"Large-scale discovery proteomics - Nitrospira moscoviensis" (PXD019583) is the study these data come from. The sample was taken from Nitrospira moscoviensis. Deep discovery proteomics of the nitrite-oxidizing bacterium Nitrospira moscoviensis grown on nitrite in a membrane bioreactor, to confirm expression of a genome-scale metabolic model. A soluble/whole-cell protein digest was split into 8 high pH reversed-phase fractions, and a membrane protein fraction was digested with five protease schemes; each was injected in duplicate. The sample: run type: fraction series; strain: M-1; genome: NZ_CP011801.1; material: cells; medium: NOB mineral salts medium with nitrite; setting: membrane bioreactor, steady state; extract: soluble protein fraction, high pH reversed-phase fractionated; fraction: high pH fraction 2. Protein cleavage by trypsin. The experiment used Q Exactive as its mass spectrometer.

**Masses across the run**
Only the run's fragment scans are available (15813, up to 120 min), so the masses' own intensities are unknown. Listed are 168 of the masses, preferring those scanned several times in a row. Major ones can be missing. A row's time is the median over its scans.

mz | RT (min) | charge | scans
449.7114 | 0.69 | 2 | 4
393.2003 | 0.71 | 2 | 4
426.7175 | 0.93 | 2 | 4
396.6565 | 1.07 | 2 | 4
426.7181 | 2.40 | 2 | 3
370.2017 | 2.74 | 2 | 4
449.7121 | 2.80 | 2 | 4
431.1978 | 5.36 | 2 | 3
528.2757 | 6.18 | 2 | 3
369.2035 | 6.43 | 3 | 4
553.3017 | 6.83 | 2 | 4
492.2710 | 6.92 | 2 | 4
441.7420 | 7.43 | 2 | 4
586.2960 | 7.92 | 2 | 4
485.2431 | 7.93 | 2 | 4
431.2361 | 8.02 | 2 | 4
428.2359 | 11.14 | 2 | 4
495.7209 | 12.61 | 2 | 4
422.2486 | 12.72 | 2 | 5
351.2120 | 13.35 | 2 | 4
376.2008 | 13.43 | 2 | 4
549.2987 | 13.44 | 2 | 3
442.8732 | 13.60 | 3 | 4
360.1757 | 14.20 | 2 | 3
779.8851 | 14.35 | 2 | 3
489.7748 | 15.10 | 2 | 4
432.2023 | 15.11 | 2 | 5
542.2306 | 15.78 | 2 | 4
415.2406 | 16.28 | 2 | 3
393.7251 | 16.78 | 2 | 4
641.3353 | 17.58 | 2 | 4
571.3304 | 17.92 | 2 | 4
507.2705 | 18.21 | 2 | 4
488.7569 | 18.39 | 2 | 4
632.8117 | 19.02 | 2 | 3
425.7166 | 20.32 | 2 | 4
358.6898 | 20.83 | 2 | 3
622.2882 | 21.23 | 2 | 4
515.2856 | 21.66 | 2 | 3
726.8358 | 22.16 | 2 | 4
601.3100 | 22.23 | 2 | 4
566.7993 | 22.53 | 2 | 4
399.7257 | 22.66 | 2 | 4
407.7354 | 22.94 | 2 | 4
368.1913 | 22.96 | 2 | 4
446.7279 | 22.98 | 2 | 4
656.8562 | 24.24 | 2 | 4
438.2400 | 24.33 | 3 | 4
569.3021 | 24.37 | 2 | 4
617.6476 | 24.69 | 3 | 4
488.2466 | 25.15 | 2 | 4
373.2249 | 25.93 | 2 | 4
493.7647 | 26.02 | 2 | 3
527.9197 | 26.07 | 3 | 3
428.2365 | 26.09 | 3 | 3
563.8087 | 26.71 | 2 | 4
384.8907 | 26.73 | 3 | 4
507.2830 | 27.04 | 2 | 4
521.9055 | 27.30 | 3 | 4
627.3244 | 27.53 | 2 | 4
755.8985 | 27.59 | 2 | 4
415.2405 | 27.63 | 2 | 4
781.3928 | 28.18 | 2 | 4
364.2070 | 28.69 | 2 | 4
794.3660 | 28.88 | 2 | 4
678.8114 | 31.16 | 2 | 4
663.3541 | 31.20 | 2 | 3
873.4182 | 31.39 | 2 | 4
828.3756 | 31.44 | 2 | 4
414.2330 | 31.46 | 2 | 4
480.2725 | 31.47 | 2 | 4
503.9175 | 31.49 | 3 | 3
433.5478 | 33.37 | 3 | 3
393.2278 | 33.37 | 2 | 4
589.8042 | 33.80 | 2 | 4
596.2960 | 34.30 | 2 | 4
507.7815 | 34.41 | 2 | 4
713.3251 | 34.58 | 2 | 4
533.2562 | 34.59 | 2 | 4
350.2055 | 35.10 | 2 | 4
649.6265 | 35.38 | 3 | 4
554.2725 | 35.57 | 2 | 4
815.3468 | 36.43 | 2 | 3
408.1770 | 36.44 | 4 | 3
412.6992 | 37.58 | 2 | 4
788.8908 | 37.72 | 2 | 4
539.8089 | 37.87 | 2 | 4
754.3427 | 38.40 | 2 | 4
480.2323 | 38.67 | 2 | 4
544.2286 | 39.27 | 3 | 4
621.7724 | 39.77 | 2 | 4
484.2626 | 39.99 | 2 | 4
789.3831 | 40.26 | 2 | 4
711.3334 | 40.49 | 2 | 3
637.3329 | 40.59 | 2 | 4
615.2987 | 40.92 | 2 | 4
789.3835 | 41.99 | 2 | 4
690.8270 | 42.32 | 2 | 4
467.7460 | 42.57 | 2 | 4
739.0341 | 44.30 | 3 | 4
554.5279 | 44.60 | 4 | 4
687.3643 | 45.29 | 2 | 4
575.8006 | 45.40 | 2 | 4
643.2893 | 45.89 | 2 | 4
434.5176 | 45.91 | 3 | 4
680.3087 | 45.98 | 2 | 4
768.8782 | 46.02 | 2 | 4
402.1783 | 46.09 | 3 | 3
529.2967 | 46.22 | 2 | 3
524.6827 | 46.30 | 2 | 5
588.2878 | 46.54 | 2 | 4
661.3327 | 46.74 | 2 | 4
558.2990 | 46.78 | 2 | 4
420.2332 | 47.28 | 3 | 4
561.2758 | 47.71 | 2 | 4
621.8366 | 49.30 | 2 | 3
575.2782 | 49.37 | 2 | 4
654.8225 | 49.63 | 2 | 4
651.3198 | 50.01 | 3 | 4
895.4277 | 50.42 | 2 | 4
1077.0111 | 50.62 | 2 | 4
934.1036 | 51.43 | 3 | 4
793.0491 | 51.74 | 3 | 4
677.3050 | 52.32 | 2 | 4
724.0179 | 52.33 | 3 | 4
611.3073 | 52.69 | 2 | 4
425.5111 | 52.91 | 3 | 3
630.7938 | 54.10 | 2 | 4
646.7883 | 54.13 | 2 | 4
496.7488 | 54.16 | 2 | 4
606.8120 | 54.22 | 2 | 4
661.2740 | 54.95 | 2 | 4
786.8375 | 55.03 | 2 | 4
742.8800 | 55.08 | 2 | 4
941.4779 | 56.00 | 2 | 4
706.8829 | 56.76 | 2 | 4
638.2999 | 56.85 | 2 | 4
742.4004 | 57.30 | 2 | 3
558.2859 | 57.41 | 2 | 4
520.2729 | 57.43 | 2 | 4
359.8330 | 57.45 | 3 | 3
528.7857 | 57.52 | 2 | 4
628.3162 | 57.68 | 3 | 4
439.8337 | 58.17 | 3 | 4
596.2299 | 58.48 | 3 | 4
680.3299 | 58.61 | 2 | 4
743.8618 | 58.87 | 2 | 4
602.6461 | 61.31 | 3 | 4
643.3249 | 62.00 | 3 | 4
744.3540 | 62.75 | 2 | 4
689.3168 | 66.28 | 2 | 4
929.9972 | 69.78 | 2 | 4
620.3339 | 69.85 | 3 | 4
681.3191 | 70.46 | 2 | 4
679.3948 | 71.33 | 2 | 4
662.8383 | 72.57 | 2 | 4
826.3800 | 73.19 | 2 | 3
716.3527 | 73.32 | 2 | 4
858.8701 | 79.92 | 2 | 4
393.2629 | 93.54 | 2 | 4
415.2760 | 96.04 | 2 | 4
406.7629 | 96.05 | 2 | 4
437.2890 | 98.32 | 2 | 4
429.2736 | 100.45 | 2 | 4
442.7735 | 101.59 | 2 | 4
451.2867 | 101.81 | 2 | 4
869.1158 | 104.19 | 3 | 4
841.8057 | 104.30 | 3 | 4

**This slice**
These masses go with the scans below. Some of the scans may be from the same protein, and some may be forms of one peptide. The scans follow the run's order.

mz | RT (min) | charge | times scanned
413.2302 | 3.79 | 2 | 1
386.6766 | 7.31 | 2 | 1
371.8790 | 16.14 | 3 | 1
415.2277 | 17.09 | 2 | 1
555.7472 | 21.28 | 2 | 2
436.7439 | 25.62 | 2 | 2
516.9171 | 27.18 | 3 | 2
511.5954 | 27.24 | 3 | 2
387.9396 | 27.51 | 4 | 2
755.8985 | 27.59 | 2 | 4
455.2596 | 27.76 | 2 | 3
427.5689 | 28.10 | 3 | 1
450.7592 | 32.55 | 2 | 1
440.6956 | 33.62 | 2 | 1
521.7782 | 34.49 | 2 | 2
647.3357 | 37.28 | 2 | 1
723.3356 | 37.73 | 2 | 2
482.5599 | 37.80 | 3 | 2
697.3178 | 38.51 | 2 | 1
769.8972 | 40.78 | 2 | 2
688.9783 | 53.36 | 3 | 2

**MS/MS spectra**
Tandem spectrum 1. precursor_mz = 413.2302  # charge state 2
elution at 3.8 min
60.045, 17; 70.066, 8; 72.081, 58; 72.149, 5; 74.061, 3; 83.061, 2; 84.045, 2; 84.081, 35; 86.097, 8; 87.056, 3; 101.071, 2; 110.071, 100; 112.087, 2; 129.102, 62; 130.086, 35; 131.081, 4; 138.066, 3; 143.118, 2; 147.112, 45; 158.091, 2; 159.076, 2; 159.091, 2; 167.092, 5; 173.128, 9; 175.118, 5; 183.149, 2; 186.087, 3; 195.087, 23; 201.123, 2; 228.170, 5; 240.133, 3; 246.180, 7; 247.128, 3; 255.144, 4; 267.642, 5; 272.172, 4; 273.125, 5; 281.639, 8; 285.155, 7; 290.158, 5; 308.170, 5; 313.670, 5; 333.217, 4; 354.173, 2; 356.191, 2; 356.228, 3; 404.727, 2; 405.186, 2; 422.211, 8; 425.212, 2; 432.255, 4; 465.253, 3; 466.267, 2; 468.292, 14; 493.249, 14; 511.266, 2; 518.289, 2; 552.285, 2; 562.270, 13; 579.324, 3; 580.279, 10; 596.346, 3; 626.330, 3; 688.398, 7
Interpretation: HGLNASVK, 99%
Protein: Putative nitrate ABC transporter, nitrate binding protein NrtA (NITMOv2_1271, A0A0K2GA00)
Ion assignments:
  147.11 y1
  246.18 y2
  518.29 y5
  688.40 y7
  195.09 b2
  308.17 b3
  422.21 b4
  493.25 b5
  247.13 b5(2+)
  580.28 b6
  129.10 y1-18
  130.09 y1-17
  228.17 y2-18
  290.16 b3-18
  405.19 b4-17
  562.27 b6-18
  281.64 b6-18(2+)
  167.09 a2
  465.25 a5
  552.29 a6
  131.08 internal AS-28
  158.09 internal NA-28
  159.08 internal AS
  186.09 internal NA
  285.16 internal GLN
  356.19 internal GLNA
  60.05 imm S
  72.08 imm V
  84.08 imm K-17
  86.10 imm L/I
  87.06 imm N
  110.07 imm H

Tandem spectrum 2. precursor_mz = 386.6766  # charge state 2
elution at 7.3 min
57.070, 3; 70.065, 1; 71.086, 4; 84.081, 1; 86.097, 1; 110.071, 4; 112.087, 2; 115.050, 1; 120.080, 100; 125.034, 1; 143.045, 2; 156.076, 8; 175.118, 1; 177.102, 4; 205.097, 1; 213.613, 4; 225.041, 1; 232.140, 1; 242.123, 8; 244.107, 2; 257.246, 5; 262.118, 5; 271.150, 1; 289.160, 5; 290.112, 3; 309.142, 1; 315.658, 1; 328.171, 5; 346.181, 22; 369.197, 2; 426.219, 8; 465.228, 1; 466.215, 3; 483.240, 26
Interpretation: (fo)-GGFGGGRH, 85%
Protein: Putative RNA-binding protein RbpA (rbpA, A0A0K2GGK5)
Ion assignments:
  156.08 y1
  369.20 y3
  426.22 y4
  213.61 y4(2+)
  483.24 y5
  242.12 y5(2+)
  315.66 y6(2+)
  143.05 b2
  290.11 b3
  309.14 b7(2+)
  466.22 y5-17
  125.03 b2-18
  115.05 a2
  262.12 a3
  177.10 internal GF-28
  205.10 internal GF
  271.15 internal GGR
  328.17 internal GGGR
  110.07 imm H
  112.09 imm R-17
  120.08 imm F

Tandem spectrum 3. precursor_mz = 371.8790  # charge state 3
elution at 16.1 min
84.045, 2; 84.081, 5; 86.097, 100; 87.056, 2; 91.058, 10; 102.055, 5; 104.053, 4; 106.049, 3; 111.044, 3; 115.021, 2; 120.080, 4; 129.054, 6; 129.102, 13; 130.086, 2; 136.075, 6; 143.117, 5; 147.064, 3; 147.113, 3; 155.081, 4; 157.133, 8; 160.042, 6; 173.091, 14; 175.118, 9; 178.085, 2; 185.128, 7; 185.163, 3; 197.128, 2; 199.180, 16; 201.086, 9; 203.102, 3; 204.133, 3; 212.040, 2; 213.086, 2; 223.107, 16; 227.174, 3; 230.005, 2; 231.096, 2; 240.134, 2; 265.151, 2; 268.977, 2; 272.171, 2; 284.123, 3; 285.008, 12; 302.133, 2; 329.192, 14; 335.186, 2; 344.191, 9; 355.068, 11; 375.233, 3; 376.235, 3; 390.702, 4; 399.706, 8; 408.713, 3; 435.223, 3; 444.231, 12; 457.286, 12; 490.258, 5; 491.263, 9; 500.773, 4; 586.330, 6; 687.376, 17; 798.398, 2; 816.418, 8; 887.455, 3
Interpretation: LLAETEKGPR, 99%
Protein: Uncharacterized protein (NITMOv2_0482, A0A0K2G7J4)
Ion assignments:
  175.12 y1
  272.17 y2
  329.19 y3
  457.29 y4
  586.33 y5
  687.38 y6
  344.19 y6(2+)
  816.42 y7
  408.71 y7(2+)
  887.46 y8
  444.23 y8(2+)
  500.77 y9(2+)
  227.17 b2
  335.19 y6-18(2+)
  399.71 y7-18(2+)
  435.22 y8-18(2+)
  199.18 a2
  155.08 internal GP
  157.13 internal LA-28
  173.09 internal AE-28
  185.13 internal LA
  201.09 internal AE
  203.10 internal ET-28
  213.09 internal ET-18
  231.10 internal ET
  284.12 internal AET-18
  302.13 internal AET
  84.05 imm E-18
  84.08 imm K-17
  86.10 imm L/I
  102.06 imm E

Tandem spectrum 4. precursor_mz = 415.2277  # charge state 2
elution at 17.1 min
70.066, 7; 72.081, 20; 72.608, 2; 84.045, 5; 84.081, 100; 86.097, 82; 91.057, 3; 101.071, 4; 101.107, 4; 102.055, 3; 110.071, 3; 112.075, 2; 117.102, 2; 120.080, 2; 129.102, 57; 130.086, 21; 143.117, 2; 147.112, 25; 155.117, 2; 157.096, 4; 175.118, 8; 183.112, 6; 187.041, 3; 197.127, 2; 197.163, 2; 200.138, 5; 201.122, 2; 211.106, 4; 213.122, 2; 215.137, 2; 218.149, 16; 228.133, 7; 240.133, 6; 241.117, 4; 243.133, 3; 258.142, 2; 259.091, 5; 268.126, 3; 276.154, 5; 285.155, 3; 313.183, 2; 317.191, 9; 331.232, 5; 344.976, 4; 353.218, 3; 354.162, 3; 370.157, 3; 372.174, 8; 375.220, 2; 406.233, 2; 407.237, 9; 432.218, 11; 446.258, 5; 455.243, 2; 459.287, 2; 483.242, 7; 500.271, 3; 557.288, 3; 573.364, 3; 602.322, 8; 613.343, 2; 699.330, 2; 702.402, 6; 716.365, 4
Interpretation: LNGIDAAR, 99%
Protein: Response regulator, LuxR family (NITMOv2_4038, A0A0K2GIJ7)
Ion assignments:
  175.12 y1
  317.19 y3
  432.22 y4
  602.32 y6
  716.37 y7
  228.13 b2
  285.16 b3
  211.11 b2-17
  268.13 b3-17
  200.14 a2
  86.10 imm L/I

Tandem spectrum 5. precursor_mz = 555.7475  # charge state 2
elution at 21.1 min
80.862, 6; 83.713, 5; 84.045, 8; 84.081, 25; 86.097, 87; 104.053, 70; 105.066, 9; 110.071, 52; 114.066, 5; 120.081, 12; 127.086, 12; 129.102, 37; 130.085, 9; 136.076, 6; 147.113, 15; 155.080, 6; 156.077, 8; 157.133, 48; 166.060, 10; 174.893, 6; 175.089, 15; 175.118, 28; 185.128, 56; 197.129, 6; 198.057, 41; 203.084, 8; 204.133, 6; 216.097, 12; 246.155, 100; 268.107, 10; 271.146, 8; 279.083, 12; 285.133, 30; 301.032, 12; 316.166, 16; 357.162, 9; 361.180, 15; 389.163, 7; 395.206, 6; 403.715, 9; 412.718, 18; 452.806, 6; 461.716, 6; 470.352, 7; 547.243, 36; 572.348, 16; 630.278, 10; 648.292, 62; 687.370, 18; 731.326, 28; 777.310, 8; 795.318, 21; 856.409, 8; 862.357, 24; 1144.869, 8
Interpretation: LAMM(ox)TGEDAR, 99%
Protein: DNA-directed RNA polymerase subunit omega (rpoZ, A0A0K2GC18)
Ion assignments:
  175.12 y1
  246.16 y2
  361.18 y3
  547.24 y5
  648.29 y6
  795.32 y7
  185.13 b2
  316.17 b3
  630.28 y6-18
  731.33 y7-64
  777.31 y7-18
  389.16 y7-18(2+)
  157.13 a2
  175.09 internal AM-28
  203.08 internal AM
  279.08 internal MM(ox)
  84.05 imm E-18
  86.10 imm L/I
  104.05 imm M

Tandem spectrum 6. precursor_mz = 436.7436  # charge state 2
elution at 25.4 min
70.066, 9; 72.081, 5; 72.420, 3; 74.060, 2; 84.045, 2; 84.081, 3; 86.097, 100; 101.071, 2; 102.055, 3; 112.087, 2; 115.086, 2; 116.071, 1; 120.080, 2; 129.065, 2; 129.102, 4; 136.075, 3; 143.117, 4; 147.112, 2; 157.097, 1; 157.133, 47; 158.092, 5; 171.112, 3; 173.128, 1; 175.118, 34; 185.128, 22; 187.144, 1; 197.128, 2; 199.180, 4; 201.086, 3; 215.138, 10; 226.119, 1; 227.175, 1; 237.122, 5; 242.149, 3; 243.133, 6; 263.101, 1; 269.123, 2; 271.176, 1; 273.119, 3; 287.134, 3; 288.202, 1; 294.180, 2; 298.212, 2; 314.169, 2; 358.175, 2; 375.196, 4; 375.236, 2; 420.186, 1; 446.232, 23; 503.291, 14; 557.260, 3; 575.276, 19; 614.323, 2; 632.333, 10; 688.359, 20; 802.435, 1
Interpretation: ALLEAAER, 99%
Protein: Response regulator, LuxR family (NITMOv2_4038, A0A0K2GIJ7)
Ion assignments:
  175.12 y1
  375.20 y3
  446.23 y4
  575.28 y5
  688.36 y6
  185.13 b2
  298.21 b3
  158.09 y1-17
  287.13 y2-17
  557.26 y5-18
  157.13 a2
  199.18 internal LL-28
  201.09 internal EA
  215.14 internal LE-28
  227.18 internal LL
  243.13 internal LE
  314.17 internal LEA
  84.05 imm E-18
  86.10 imm L/I
  102.06 imm E
  112.09 imm R-17
Likely also present: AGLEGASLR (2+, m/z 437.24): b2 129.07, b3 242.15, y2 288.20, y3 375.24, y5 503.29, y6 632.33, y8 802.44

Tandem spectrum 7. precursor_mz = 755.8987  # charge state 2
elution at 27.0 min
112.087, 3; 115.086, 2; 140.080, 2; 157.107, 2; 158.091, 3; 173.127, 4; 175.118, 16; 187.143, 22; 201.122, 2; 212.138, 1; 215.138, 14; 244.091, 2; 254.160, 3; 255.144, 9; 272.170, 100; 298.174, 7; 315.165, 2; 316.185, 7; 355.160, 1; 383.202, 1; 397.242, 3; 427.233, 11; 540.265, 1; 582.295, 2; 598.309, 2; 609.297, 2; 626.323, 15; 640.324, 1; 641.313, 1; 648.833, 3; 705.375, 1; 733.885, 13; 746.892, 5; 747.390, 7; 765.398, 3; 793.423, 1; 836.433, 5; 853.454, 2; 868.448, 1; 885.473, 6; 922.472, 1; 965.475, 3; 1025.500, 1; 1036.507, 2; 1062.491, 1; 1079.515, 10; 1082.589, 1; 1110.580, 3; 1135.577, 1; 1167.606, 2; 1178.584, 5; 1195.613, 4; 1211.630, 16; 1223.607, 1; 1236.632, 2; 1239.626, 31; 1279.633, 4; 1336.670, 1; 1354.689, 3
Interpretation: TLTVNEARPQEPR, 99%
Protein: Putative RNA-binding protein RbpA (rbpA, A0A0K2GGK5)
Ion assignments:
  175.12 y1
  272.17 y2
  626.32 y5
  853.45 y7
  427.23 y7(2+)
  1195.61 y10
  598.31 y10(2+)
  648.83 y11(2+)
  705.38 y12(2+)
  215.14 b2
  316.19 b3
  885.47 b8
  1110.58 b10
  1239.63 b11
  1336.67 b12
  157.11 y1-18
  158.09 y1-17
  254.16 y2-18
  255.14 y2-17
  383.20 y3-18
  609.30 y5-17
  765.40 y6-17
  836.43 y7-17
  965.48 y8-17
  1079.52 y9-17
  540.27 y9-17(2+)
  1178.58 y10-17
  1279.63 y11-17
  298.17 b3-18
  397.24 b4-18
  640.32 b6-18
  641.31 b6-17
  868.45 b8-17
  187.14 a2
  1082.59 a10
  1211.63 a11
  746.89 precursor-18(2+)
  747.39 precursor-17(2+)
  173.13 internal TV-28
  201.12 internal TV
  244.09 internal NE
  315.17 internal TVN
  355.16 internal PQE
  112.09 imm R-17

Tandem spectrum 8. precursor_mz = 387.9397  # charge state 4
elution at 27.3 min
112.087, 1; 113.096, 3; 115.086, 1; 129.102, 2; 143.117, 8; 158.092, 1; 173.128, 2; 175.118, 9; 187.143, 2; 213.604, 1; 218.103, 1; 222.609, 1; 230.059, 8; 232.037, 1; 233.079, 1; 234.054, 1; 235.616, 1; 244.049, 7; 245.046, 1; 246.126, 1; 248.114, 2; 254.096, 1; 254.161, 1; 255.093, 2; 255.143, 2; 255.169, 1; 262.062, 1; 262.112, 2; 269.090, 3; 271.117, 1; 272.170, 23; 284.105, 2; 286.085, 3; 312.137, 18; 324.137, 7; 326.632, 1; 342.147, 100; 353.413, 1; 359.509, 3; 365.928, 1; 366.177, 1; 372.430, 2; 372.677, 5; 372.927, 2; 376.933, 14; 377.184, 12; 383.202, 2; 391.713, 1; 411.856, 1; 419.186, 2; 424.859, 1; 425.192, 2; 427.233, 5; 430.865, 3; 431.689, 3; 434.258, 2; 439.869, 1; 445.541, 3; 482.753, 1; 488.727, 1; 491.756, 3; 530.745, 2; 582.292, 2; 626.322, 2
Against scan 7, the neutral mass is about 37.95 Da heavier. Recurring here: that scan's y1, y2, y5 and y7(2+).
Interpretation: TLTVNEARPQEPR and a calcium ion in place of two protons (+37.947 Da), position not fixed by the fragments, 90%
Protein: Putative RNA-binding protein RbpA (rbpA, A0A0K2GGK5)
Ion assignments:
  175.12 y1
  272.17 y2
  626.32 y5
  391.71 y6(2+)
  427.23 y7(2+)
  411.86 y10(3+)
  445.54 y11(3+)
  158.09 y1-17
  254.16 y2-18
  255.14 y2-17
  383.20 y3-18
  187.14 a2
  112.09 imm R-17

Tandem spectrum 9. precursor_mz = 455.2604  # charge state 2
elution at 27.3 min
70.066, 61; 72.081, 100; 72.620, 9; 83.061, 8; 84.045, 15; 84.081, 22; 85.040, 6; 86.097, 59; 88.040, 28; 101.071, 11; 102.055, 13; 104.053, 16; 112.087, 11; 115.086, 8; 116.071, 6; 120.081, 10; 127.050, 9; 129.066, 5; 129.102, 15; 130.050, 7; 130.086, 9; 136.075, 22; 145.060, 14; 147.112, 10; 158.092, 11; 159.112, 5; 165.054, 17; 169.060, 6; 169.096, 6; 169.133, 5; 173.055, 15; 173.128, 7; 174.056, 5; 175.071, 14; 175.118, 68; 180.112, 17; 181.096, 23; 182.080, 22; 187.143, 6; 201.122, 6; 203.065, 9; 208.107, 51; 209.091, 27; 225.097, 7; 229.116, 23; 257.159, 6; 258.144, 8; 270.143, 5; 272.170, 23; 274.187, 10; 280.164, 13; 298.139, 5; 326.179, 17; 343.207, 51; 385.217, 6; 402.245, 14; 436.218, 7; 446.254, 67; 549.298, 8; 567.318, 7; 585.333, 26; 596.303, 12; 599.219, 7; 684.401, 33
Interpretation: QPVELPAR, 98%
Protein: Uncharacterized protein (NITMOv2_0482, A0A0K2G7J4)
Ion assignments:
  175.12 y1
  343.21 y3
  585.33 y5
  684.40 y6
  158.09 y1-17
  326.18 y3-17
  208.11 b2-18
  209.09 b2-17
  436.22 b4-18
  549.30 b5-18
  101.07 a1
  446.25 precursor-18(2+)
  169.10 internal PA
  201.12 internal VE-28
  229.12 internal VE
  70.07 imm P
  72.08 imm V
  84.05 imm E-18
  86.10 imm L/I
  102.06 imm E
  112.09 imm R-17

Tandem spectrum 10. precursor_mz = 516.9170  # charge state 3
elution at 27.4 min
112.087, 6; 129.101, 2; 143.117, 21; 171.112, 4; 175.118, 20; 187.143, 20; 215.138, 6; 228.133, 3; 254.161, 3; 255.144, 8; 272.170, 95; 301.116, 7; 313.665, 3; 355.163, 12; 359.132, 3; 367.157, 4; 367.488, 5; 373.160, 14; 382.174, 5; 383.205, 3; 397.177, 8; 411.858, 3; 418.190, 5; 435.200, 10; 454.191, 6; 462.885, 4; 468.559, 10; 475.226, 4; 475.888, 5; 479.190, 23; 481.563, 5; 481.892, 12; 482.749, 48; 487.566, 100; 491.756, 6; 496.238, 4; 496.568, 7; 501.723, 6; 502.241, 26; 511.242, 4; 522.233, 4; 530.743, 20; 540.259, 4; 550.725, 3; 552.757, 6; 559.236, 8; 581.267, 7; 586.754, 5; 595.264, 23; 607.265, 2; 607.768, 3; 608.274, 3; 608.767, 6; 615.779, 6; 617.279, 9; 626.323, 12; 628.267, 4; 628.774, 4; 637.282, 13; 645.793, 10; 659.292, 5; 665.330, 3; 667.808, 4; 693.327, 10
Interpretation: TLTVNEARPQEPR plus a calcium ion in place of two protons (+37.947 Da), site not determined, 40%
Protein: Putative RNA-binding protein RbpA (rbpA, A0A0K2GGK5), if the peptide is right
Ion assignments:
  175.12 y1
  272.17 y2
  626.32 y5
  313.67 y5(2+)
  617.28 y10(2+)
  411.86 y10(3+)
  667.81 y11(2+)
  215.14 b2
  254.16 y2-18
  255.14 y2-17
  383.21 y3-18
  501.72 y8-18(2+)
  559.24 y9-17(2+)
  608.27 y10-18(2+)
  608.77 y10-17(2+)
  659.29 y11-17(2+)
  187.14 a2
  511.24 precursor-17(3+)
  112.09 imm R-17

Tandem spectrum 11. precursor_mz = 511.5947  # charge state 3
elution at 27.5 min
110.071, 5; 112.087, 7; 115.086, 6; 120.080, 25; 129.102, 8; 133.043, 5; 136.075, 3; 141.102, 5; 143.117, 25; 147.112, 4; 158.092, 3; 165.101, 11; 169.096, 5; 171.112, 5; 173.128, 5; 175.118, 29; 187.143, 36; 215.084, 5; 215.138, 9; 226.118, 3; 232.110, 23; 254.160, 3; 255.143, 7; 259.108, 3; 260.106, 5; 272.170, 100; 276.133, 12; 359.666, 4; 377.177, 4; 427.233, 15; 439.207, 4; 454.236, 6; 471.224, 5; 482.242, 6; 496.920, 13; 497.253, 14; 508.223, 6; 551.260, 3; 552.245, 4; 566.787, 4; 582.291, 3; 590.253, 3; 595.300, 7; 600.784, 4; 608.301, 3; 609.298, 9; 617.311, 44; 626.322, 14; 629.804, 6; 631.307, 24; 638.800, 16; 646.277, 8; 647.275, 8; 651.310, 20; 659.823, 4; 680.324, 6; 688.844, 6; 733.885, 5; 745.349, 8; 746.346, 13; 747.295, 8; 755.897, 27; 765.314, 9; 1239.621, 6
Relative to scan 7, this peptide measures about 21.98 Da heavier. Shared peaks include that scan's b2, y1, y2, y5 and y7(2+). Moved by the same mass, divided by the ion's charge: that scan's y10(2+) to 609.30, y11(2+) to 659.82.
Interpretation: TLTVNEARPQEPR + a sodium ion in place of a proton (+21.982 Da) (site open), 90%
Protein: Putative RNA-binding protein RbpA (rbpA, A0A0K2GGK5)
Ion assignments:
  175.12 y1
  272.17 y2
  626.32 y5
  427.23 y7(2+)
  609.30 y10(2+)
  659.82 y11(2+)
  215.14 b2
  680.32 b6
  454.24 b8(2+)
  566.79 b10(2+)
  631.31 b11(2+)
  158.09 y1-17
  254.16 y2-18
  255.14 y2-17
  600.78 y10-17(2+)
  651.31 y11-17(2+)
  187.14 a2
  226.12 internal PQ
  112.09 imm R-17

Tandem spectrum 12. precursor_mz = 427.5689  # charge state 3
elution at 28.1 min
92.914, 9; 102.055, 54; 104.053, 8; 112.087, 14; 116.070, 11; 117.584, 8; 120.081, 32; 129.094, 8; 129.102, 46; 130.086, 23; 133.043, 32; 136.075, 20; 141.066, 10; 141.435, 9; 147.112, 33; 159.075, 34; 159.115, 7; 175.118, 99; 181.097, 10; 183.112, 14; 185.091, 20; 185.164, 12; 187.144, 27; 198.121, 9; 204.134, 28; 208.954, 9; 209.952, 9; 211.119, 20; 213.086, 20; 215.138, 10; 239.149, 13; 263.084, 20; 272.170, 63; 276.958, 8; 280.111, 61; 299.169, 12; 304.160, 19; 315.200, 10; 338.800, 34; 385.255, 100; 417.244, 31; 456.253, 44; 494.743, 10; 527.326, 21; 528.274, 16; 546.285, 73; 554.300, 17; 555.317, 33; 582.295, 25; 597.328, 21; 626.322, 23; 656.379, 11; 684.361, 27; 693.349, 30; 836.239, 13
Interpretation: VREAVEPDPLR, 98%
Protein: Glycosyltransferase RgtA/B/C/D-like domain-containing protein (NITMOv2_3375, A0A0K2GGM0)
Ion assignments:
  175.12 y1
  385.26 y3
  597.33 y5
  299.17 y5(2+)
  456.25 b4
  555.32 b5
  684.36 b6
  239.15 b2-17
  120.08 b2-17(2+)
  527.33 a5
  102.06 imm E
  112.09 imm R-17

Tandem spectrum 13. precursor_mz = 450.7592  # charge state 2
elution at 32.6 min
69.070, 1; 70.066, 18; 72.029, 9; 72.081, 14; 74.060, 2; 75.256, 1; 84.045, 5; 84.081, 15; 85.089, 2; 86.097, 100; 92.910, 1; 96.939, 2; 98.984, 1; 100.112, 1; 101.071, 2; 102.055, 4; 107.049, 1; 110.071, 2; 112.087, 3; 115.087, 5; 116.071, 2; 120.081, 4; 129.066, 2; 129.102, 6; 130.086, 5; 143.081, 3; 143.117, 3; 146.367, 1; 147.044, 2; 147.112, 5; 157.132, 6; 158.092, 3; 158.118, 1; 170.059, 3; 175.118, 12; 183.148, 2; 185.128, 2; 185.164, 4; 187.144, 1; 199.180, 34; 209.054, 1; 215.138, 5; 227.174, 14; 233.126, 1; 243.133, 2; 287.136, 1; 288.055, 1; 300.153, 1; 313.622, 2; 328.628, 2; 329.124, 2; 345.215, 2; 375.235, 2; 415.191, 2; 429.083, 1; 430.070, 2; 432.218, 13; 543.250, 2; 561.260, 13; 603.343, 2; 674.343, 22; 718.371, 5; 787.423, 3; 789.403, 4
Interpretation: LLLEGAER, 99%
Protein: Glycosyltransferase RgtA/B/C/D-like domain-containing protein (NITMOv2_3375, A0A0K2GGM0)
Ion assignments:
  175.12 y1
  432.22 y4
  561.26 y5
  674.34 y6
  787.42 y7
  227.17 b2
  158.09 y1-17
  287.14 y2-17
  415.19 y4-17
  543.25 y5-18
  199.18 a2
  101.07 internal GA-28
  129.07 internal GA
  215.14 internal LE-28
  243.13 internal LE
  84.05 imm E-18
  86.10 imm L/I
  102.06 imm E
  112.09 imm R-17
Likely also present: IADLDVTR (2+, m/z 451.75): b2 185.13, b3 300.15, y3 375.24, y5 603.34, y6 718.37, y7 789.40

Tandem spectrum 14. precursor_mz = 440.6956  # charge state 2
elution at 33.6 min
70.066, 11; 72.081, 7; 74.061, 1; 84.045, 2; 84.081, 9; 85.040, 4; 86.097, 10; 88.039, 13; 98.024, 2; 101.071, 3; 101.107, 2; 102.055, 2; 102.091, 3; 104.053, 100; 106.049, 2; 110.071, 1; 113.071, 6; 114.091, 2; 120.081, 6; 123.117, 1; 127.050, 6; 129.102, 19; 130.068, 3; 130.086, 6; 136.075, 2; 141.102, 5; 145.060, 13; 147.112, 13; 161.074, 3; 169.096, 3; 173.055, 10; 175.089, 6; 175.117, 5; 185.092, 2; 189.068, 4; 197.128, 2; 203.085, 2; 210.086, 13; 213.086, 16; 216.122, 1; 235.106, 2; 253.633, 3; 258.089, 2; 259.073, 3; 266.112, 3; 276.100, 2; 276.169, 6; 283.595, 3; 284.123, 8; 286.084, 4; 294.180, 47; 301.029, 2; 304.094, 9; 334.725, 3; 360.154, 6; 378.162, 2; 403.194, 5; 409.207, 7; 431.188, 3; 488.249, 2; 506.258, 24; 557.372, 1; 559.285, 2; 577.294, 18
Interpretation: DGMAPDFK, 99%
Protein: UDP-N-acetylmuramate--L-alanine ligase (murC, A0A0K2G878)
Ion assignments:
  147.11 y1
  294.18 y2
  409.21 y3
  506.26 y4
  253.63 y4(2+)
  577.29 y5
  173.06 b2
  304.09 b3
  129.10 y1-18
  130.09 y1-17
  276.17 y2-18
  488.25 y4-18
  559.29 y5-18
  286.08 b3-18
  88.04 a1
  145.06 a2
  276.10 a3
  141.10 internal AP-28
  161.07 internal GM-28
  169.10 internal AP
  175.09 internal MA-28
  185.09 internal PD-28
  189.07 internal GM
  203.09 internal MA
  213.09 internal PD
  284.12 internal APD
  360.15 internal PDF
  431.19 internal APDF
  70.07 imm P
  84.08 imm K-17
  101.11 imm K
  104.05 imm M
  120.08 imm F

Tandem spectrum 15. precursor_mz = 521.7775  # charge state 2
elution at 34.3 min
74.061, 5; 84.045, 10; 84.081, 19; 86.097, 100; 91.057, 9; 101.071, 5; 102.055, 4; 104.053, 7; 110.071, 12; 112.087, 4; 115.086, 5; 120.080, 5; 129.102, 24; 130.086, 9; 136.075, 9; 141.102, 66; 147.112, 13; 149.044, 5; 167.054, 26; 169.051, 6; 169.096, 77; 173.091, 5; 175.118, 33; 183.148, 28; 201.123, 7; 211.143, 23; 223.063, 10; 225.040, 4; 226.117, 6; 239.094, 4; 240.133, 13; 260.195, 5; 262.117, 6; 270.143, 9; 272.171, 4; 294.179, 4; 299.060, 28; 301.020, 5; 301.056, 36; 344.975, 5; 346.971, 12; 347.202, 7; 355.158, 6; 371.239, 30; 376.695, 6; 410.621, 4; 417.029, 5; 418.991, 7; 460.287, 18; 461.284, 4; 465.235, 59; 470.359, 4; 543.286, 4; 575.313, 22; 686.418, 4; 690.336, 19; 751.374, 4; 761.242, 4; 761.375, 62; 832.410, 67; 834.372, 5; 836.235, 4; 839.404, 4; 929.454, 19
Interpretation: IPAADDLTAR, 99%
Protein: Response regulator, LuxR family (NITMOv2_4038, A0A0K2GIJ7)
Ion assignments:
  175.12 y1
  347.20 y3
  460.29 y4
  575.31 y5
  690.34 y6
  761.38 y7
  832.41 y8
  929.45 y9
  465.24 y9(2+)
  211.14 b2
  183.15 a2
  141.10 internal PA-28
  169.10 internal PA
  173.09 internal TA
  240.13 internal PAA
  355.16 internal PAAD
  74.06 imm T
  86.10 imm L/I
  112.09 imm R-17

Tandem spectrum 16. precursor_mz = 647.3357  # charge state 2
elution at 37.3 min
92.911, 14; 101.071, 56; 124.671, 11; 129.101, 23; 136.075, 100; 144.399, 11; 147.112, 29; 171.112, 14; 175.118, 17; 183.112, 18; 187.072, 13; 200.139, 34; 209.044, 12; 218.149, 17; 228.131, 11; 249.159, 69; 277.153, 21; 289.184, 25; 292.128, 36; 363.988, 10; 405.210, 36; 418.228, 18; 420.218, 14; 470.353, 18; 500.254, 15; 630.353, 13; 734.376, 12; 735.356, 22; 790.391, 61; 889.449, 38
Interpretation: IYQVGESVEAAK, 99%
Protein: Glycosyltransferase RgtA/B/C/D-like domain-containing protein (NITMOv2_3375, A0A0K2GGM0)
Ion assignments:
  147.11 y1
  218.15 y2
  289.18 y3
  418.23 y4
  790.39 y8
  889.45 y9
  277.15 b2
  405.21 b3
  129.10 y1-18
  200.14 y2-18
  500.25 y10-18(2+)
  249.16 a2
  187.07 internal GE
  228.13 internal QV
  292.13 internal YQ
  101.07 imm Q
  136.08 imm Y

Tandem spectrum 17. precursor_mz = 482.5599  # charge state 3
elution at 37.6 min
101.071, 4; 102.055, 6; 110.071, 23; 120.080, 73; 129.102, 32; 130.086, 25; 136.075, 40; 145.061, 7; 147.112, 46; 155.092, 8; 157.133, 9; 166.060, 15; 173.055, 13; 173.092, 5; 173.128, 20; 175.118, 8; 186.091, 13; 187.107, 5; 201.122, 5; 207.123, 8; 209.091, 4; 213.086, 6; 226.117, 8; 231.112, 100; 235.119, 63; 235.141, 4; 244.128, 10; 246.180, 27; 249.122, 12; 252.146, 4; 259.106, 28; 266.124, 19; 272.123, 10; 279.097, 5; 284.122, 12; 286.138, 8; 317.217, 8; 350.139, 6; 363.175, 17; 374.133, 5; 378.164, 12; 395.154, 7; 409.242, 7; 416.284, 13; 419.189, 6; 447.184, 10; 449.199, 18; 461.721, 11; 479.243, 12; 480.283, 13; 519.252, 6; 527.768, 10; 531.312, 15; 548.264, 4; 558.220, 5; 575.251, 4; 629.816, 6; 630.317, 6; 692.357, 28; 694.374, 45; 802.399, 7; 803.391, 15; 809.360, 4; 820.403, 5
Interpretation: EFDPHQPDAYVK, 99%
Protein: Putative nitrate ABC transporter, nitrate binding protein NrtA (NITMOv2_1271, A0A0K2GA00)
Ion assignments:
  147.11 y1
  246.18 y2
  409.24 y3
  480.28 y4
  692.36 y6
  479.24 y8(2+)
  527.77 y9(2+)
  129.10 y1-18
  130.09 y1-17
  802.40 y7-18
  803.39 y7-17
  519.25 y9-17(2+)
  259.11 b2-18
  374.13 b3-18
  102.06 a1
  249.12 a2
  284.12 internal PDA
  363.18 internal PHQ
  447.18 internal PDAY
  449.20 internal DAYV
  575.25 internal PHQPD
  101.07 imm Q
  110.07 imm H
  120.08 imm F
  136.08 imm Y

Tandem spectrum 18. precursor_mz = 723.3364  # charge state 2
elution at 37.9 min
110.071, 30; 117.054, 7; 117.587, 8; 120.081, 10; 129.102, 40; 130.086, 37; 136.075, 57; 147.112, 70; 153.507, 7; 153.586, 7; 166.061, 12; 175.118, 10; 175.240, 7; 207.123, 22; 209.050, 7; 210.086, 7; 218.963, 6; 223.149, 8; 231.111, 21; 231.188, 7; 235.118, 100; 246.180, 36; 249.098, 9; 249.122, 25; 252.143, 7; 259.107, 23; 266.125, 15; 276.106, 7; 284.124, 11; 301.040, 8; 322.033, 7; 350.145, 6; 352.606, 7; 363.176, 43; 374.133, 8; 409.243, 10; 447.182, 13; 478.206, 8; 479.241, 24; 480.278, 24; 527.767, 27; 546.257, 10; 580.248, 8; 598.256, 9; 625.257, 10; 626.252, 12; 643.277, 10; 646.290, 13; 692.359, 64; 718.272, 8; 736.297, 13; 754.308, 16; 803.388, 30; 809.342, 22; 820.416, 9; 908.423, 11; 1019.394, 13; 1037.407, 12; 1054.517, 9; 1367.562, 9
Same neutral mass as scan 17, in a different charge state and at about the same time. Recurring here: that scan's y1, y2, y3, y4, y6, y8(2+) and y9(2+).
Interpretation: EFDPHQPDAYVK, 99%
Protein: Putative nitrate ABC transporter, nitrate binding protein NrtA (NITMOv2_1271, A0A0K2GA00)
Ion assignments:
  147.11 y1
  246.18 y2
  409.24 y3
  480.28 y4
  692.36 y6
  820.42 y7
  479.24 y8(2+)
  1054.52 y9
  527.77 y9(2+)
  626.25 b5
  754.31 b6
  129.10 y1-18
  130.09 y1-17
  803.39 y7-17
  259.11 b2-18
  374.13 b3-18
  736.30 b6-18
  249.12 a2
  598.26 a5
  207.12 internal PH-28
  235.12 internal PH
  266.13 internal HQ
  284.12 internal PDA
  350.15 internal DPH
  363.18 internal PHQ
  447.18 internal PDAY
  546.26 internal PDAYV
  646.29 internal PHQPDA
  110.07 imm H
  120.08 imm F
  136.08 imm Y

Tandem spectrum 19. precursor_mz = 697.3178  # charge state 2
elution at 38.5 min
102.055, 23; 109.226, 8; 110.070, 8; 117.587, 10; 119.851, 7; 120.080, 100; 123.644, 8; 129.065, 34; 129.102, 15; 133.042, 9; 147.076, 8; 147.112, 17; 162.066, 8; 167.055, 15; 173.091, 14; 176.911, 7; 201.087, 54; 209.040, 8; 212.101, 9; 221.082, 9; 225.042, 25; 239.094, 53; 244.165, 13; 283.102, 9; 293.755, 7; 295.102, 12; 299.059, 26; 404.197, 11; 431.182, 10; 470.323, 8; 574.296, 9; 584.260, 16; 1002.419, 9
Interpretation: no peptide assigned

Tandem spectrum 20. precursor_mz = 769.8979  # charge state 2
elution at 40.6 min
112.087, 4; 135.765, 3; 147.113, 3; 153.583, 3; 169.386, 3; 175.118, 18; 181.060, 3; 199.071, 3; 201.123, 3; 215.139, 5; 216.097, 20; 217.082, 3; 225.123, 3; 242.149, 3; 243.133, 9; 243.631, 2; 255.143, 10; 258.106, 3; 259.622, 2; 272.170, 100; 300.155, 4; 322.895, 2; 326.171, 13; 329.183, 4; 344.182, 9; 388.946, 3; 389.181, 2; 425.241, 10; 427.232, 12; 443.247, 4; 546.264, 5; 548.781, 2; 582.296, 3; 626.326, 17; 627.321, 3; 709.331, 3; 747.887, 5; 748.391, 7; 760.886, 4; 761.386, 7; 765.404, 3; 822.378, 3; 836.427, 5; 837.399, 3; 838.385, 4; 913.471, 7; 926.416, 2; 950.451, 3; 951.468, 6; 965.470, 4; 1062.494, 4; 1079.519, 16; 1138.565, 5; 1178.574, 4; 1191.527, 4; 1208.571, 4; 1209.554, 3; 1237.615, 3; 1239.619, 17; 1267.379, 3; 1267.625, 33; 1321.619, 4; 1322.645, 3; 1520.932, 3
Against scan 7, the neutral mass is about 28.00 Da heavier. Shared peaks include scan 7's y1, y2, y5 and y7(2+). Shifted by that mass: that scan's b2 to 243.13, b3 to 344.18, b8 to 913.47, b10 to 1138.57, b11 to 1267.63.
Interpretation: (fo)-TLTVNEARPQEPR, 90%
Protein: Putative RNA-binding protein RbpA (rbpA, A0A0K2GGK5)
Ion assignments:
  175.12 y1
  272.17 y2
  626.33 y5
  427.23 y7(2+)
  548.78 y9(2+)
  243.13 b2
  344.18 b3
  443.25 b4
  913.47 b8
  1138.57 b10
  1267.63 b11
  255.14 y2-17
  765.40 y6-17
  836.43 y7-17
  965.47 y8-17
  1079.52 y9-17
  1178.57 y10-17
  225.12 b2-18
  326.17 b3-18
  425.24 b4-18
  215.14 a2
  760.89 precursor-18(2+)
  761.39 precursor-17(2+)
  201.12 internal TV
  258.11 internal QE
  112.09 imm R-17

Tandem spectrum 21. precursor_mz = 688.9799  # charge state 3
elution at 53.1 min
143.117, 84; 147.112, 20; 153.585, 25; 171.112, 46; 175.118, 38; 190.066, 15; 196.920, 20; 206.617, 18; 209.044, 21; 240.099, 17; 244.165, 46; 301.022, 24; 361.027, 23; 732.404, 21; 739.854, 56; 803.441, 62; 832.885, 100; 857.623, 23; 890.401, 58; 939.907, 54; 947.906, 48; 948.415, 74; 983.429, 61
Interpretation: VADDGEGMSREDAPLAFER, 90%
Protein: DNA mismatch repair protein MutL (mutL, A0A0K2GGW3)
Ion assignments:
  175.12 y1
  732.40 y6
  803.44 y7
  739.85 y13(2+)
  832.89 y15(2+)
  890.40 y16(2+)
  947.91 y17(2+)
  983.43 y18(2+)
  171.11 b2
  143.12 a2
  948.42 y17(2+) iso1

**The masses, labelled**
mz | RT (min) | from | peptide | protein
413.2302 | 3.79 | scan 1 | HGLNASVK | Putative nitrate ABC transporter, nitrate binding protein NrtA (A0A0K2GA00)
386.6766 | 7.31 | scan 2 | (fo)-GGFGGGRH | rbpA
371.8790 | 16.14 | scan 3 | LLAETEKGPR | Uncharacterized protein (A0A0K2G7J4)
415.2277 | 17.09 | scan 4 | LNGIDAAR | Response regulator, LuxR family (A0A0K2GIJ7)
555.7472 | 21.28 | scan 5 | LAMM(ox)TGEDAR | rpoZ
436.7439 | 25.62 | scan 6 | ALLEAAER | Response regulator, LuxR family (A0A0K2GIJ7)
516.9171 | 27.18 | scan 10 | TLTVNEARPQEPR with a calcium ion in place of two protons (+37.947 Da); the site is not settled (only a guess) | rbpA, if the peptide is right
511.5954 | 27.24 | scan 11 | TLTVNEARPQEPR plus a sodium ion in place of a proton (+21.982 Da), site not determined | rbpA
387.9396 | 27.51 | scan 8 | TLTVNEARPQEPR with a calcium ion in place of two protons (+37.947 Da) (unlocalised) | rbpA
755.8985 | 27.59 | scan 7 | TLTVNEARPQEPR | rbpA
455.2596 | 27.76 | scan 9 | QPVELPAR | Uncharacterized protein (A0A0K2G7J4)
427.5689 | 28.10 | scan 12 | VREAVEPDPLR | Glycosyltransferase RgtA/B/C/D-like domain-containing protein (A0A0K2GGM0)
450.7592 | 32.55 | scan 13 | LLLEGAER | Glycosyltransferase RgtA/B/C/D-like domain-containing protein (A0A0K2GGM0)
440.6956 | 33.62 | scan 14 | DGMAPDFK | murC
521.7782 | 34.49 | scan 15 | IPAADDLTAR | Response regulator, LuxR family (A0A0K2GIJ7)
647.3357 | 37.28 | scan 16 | IYQVGESVEAAK | Glycosyltransferase RgtA/B/C/D-like domain-containing protein (A0A0K2GGM0)
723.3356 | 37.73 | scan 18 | EFDPHQPDAYVK | Putative nitrate ABC transporter, nitrate binding protein NrtA (A0A0K2GA00)
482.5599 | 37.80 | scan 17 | EFDPHQPDAYVK | Putative nitrate ABC transporter, nitrate binding protein NrtA (A0A0K2GA00)
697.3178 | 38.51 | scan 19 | unassigned | -
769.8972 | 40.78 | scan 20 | (fo)-TLTVNEARPQEPR | rbpA
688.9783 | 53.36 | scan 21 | VADDGEGMSREDAPLAFER | mutL

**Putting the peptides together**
- Scans 1, 17 and 18: 2 peptides of Putative nitrate ABC transporter, nitrate binding protein NrtA (NITMOv2_1271, A0A0K2GA00). These scans cover residues 130-137 and 439-450 of its 458 residues.
- Scans 2, 7, 8, 11 and 20: 2 peptides of Putative RNA-binding protein RbpA (rbpA, A0A0K2GGK5). These scans cover residues 73-85 and 92-99 of its 99 residues. Scan 10 may belong here too.
- Scans 3 and 9: 2 peptides of Uncharacterized protein (NITMOv2_0482, A0A0K2G7J4). These scans cover residues 96-103 and 142-151 of its 166 residues.
- Scans 4, 6 and 15: 3 peptides of Response regulator, LuxR family (NITMOv2_4038, A0A0K2GIJ7). These scans cover residues 38-45, 60-67 and 145-154 of its 214 residues.
- Scans 12, 13 and 16: 3 peptides of Glycosyltransferase RgtA/B/C/D-like domain-containing protein (NITMOv2_3375, A0A0K2GGM0). These scans cover residues 504-511 and 526-548 of its 550 residues.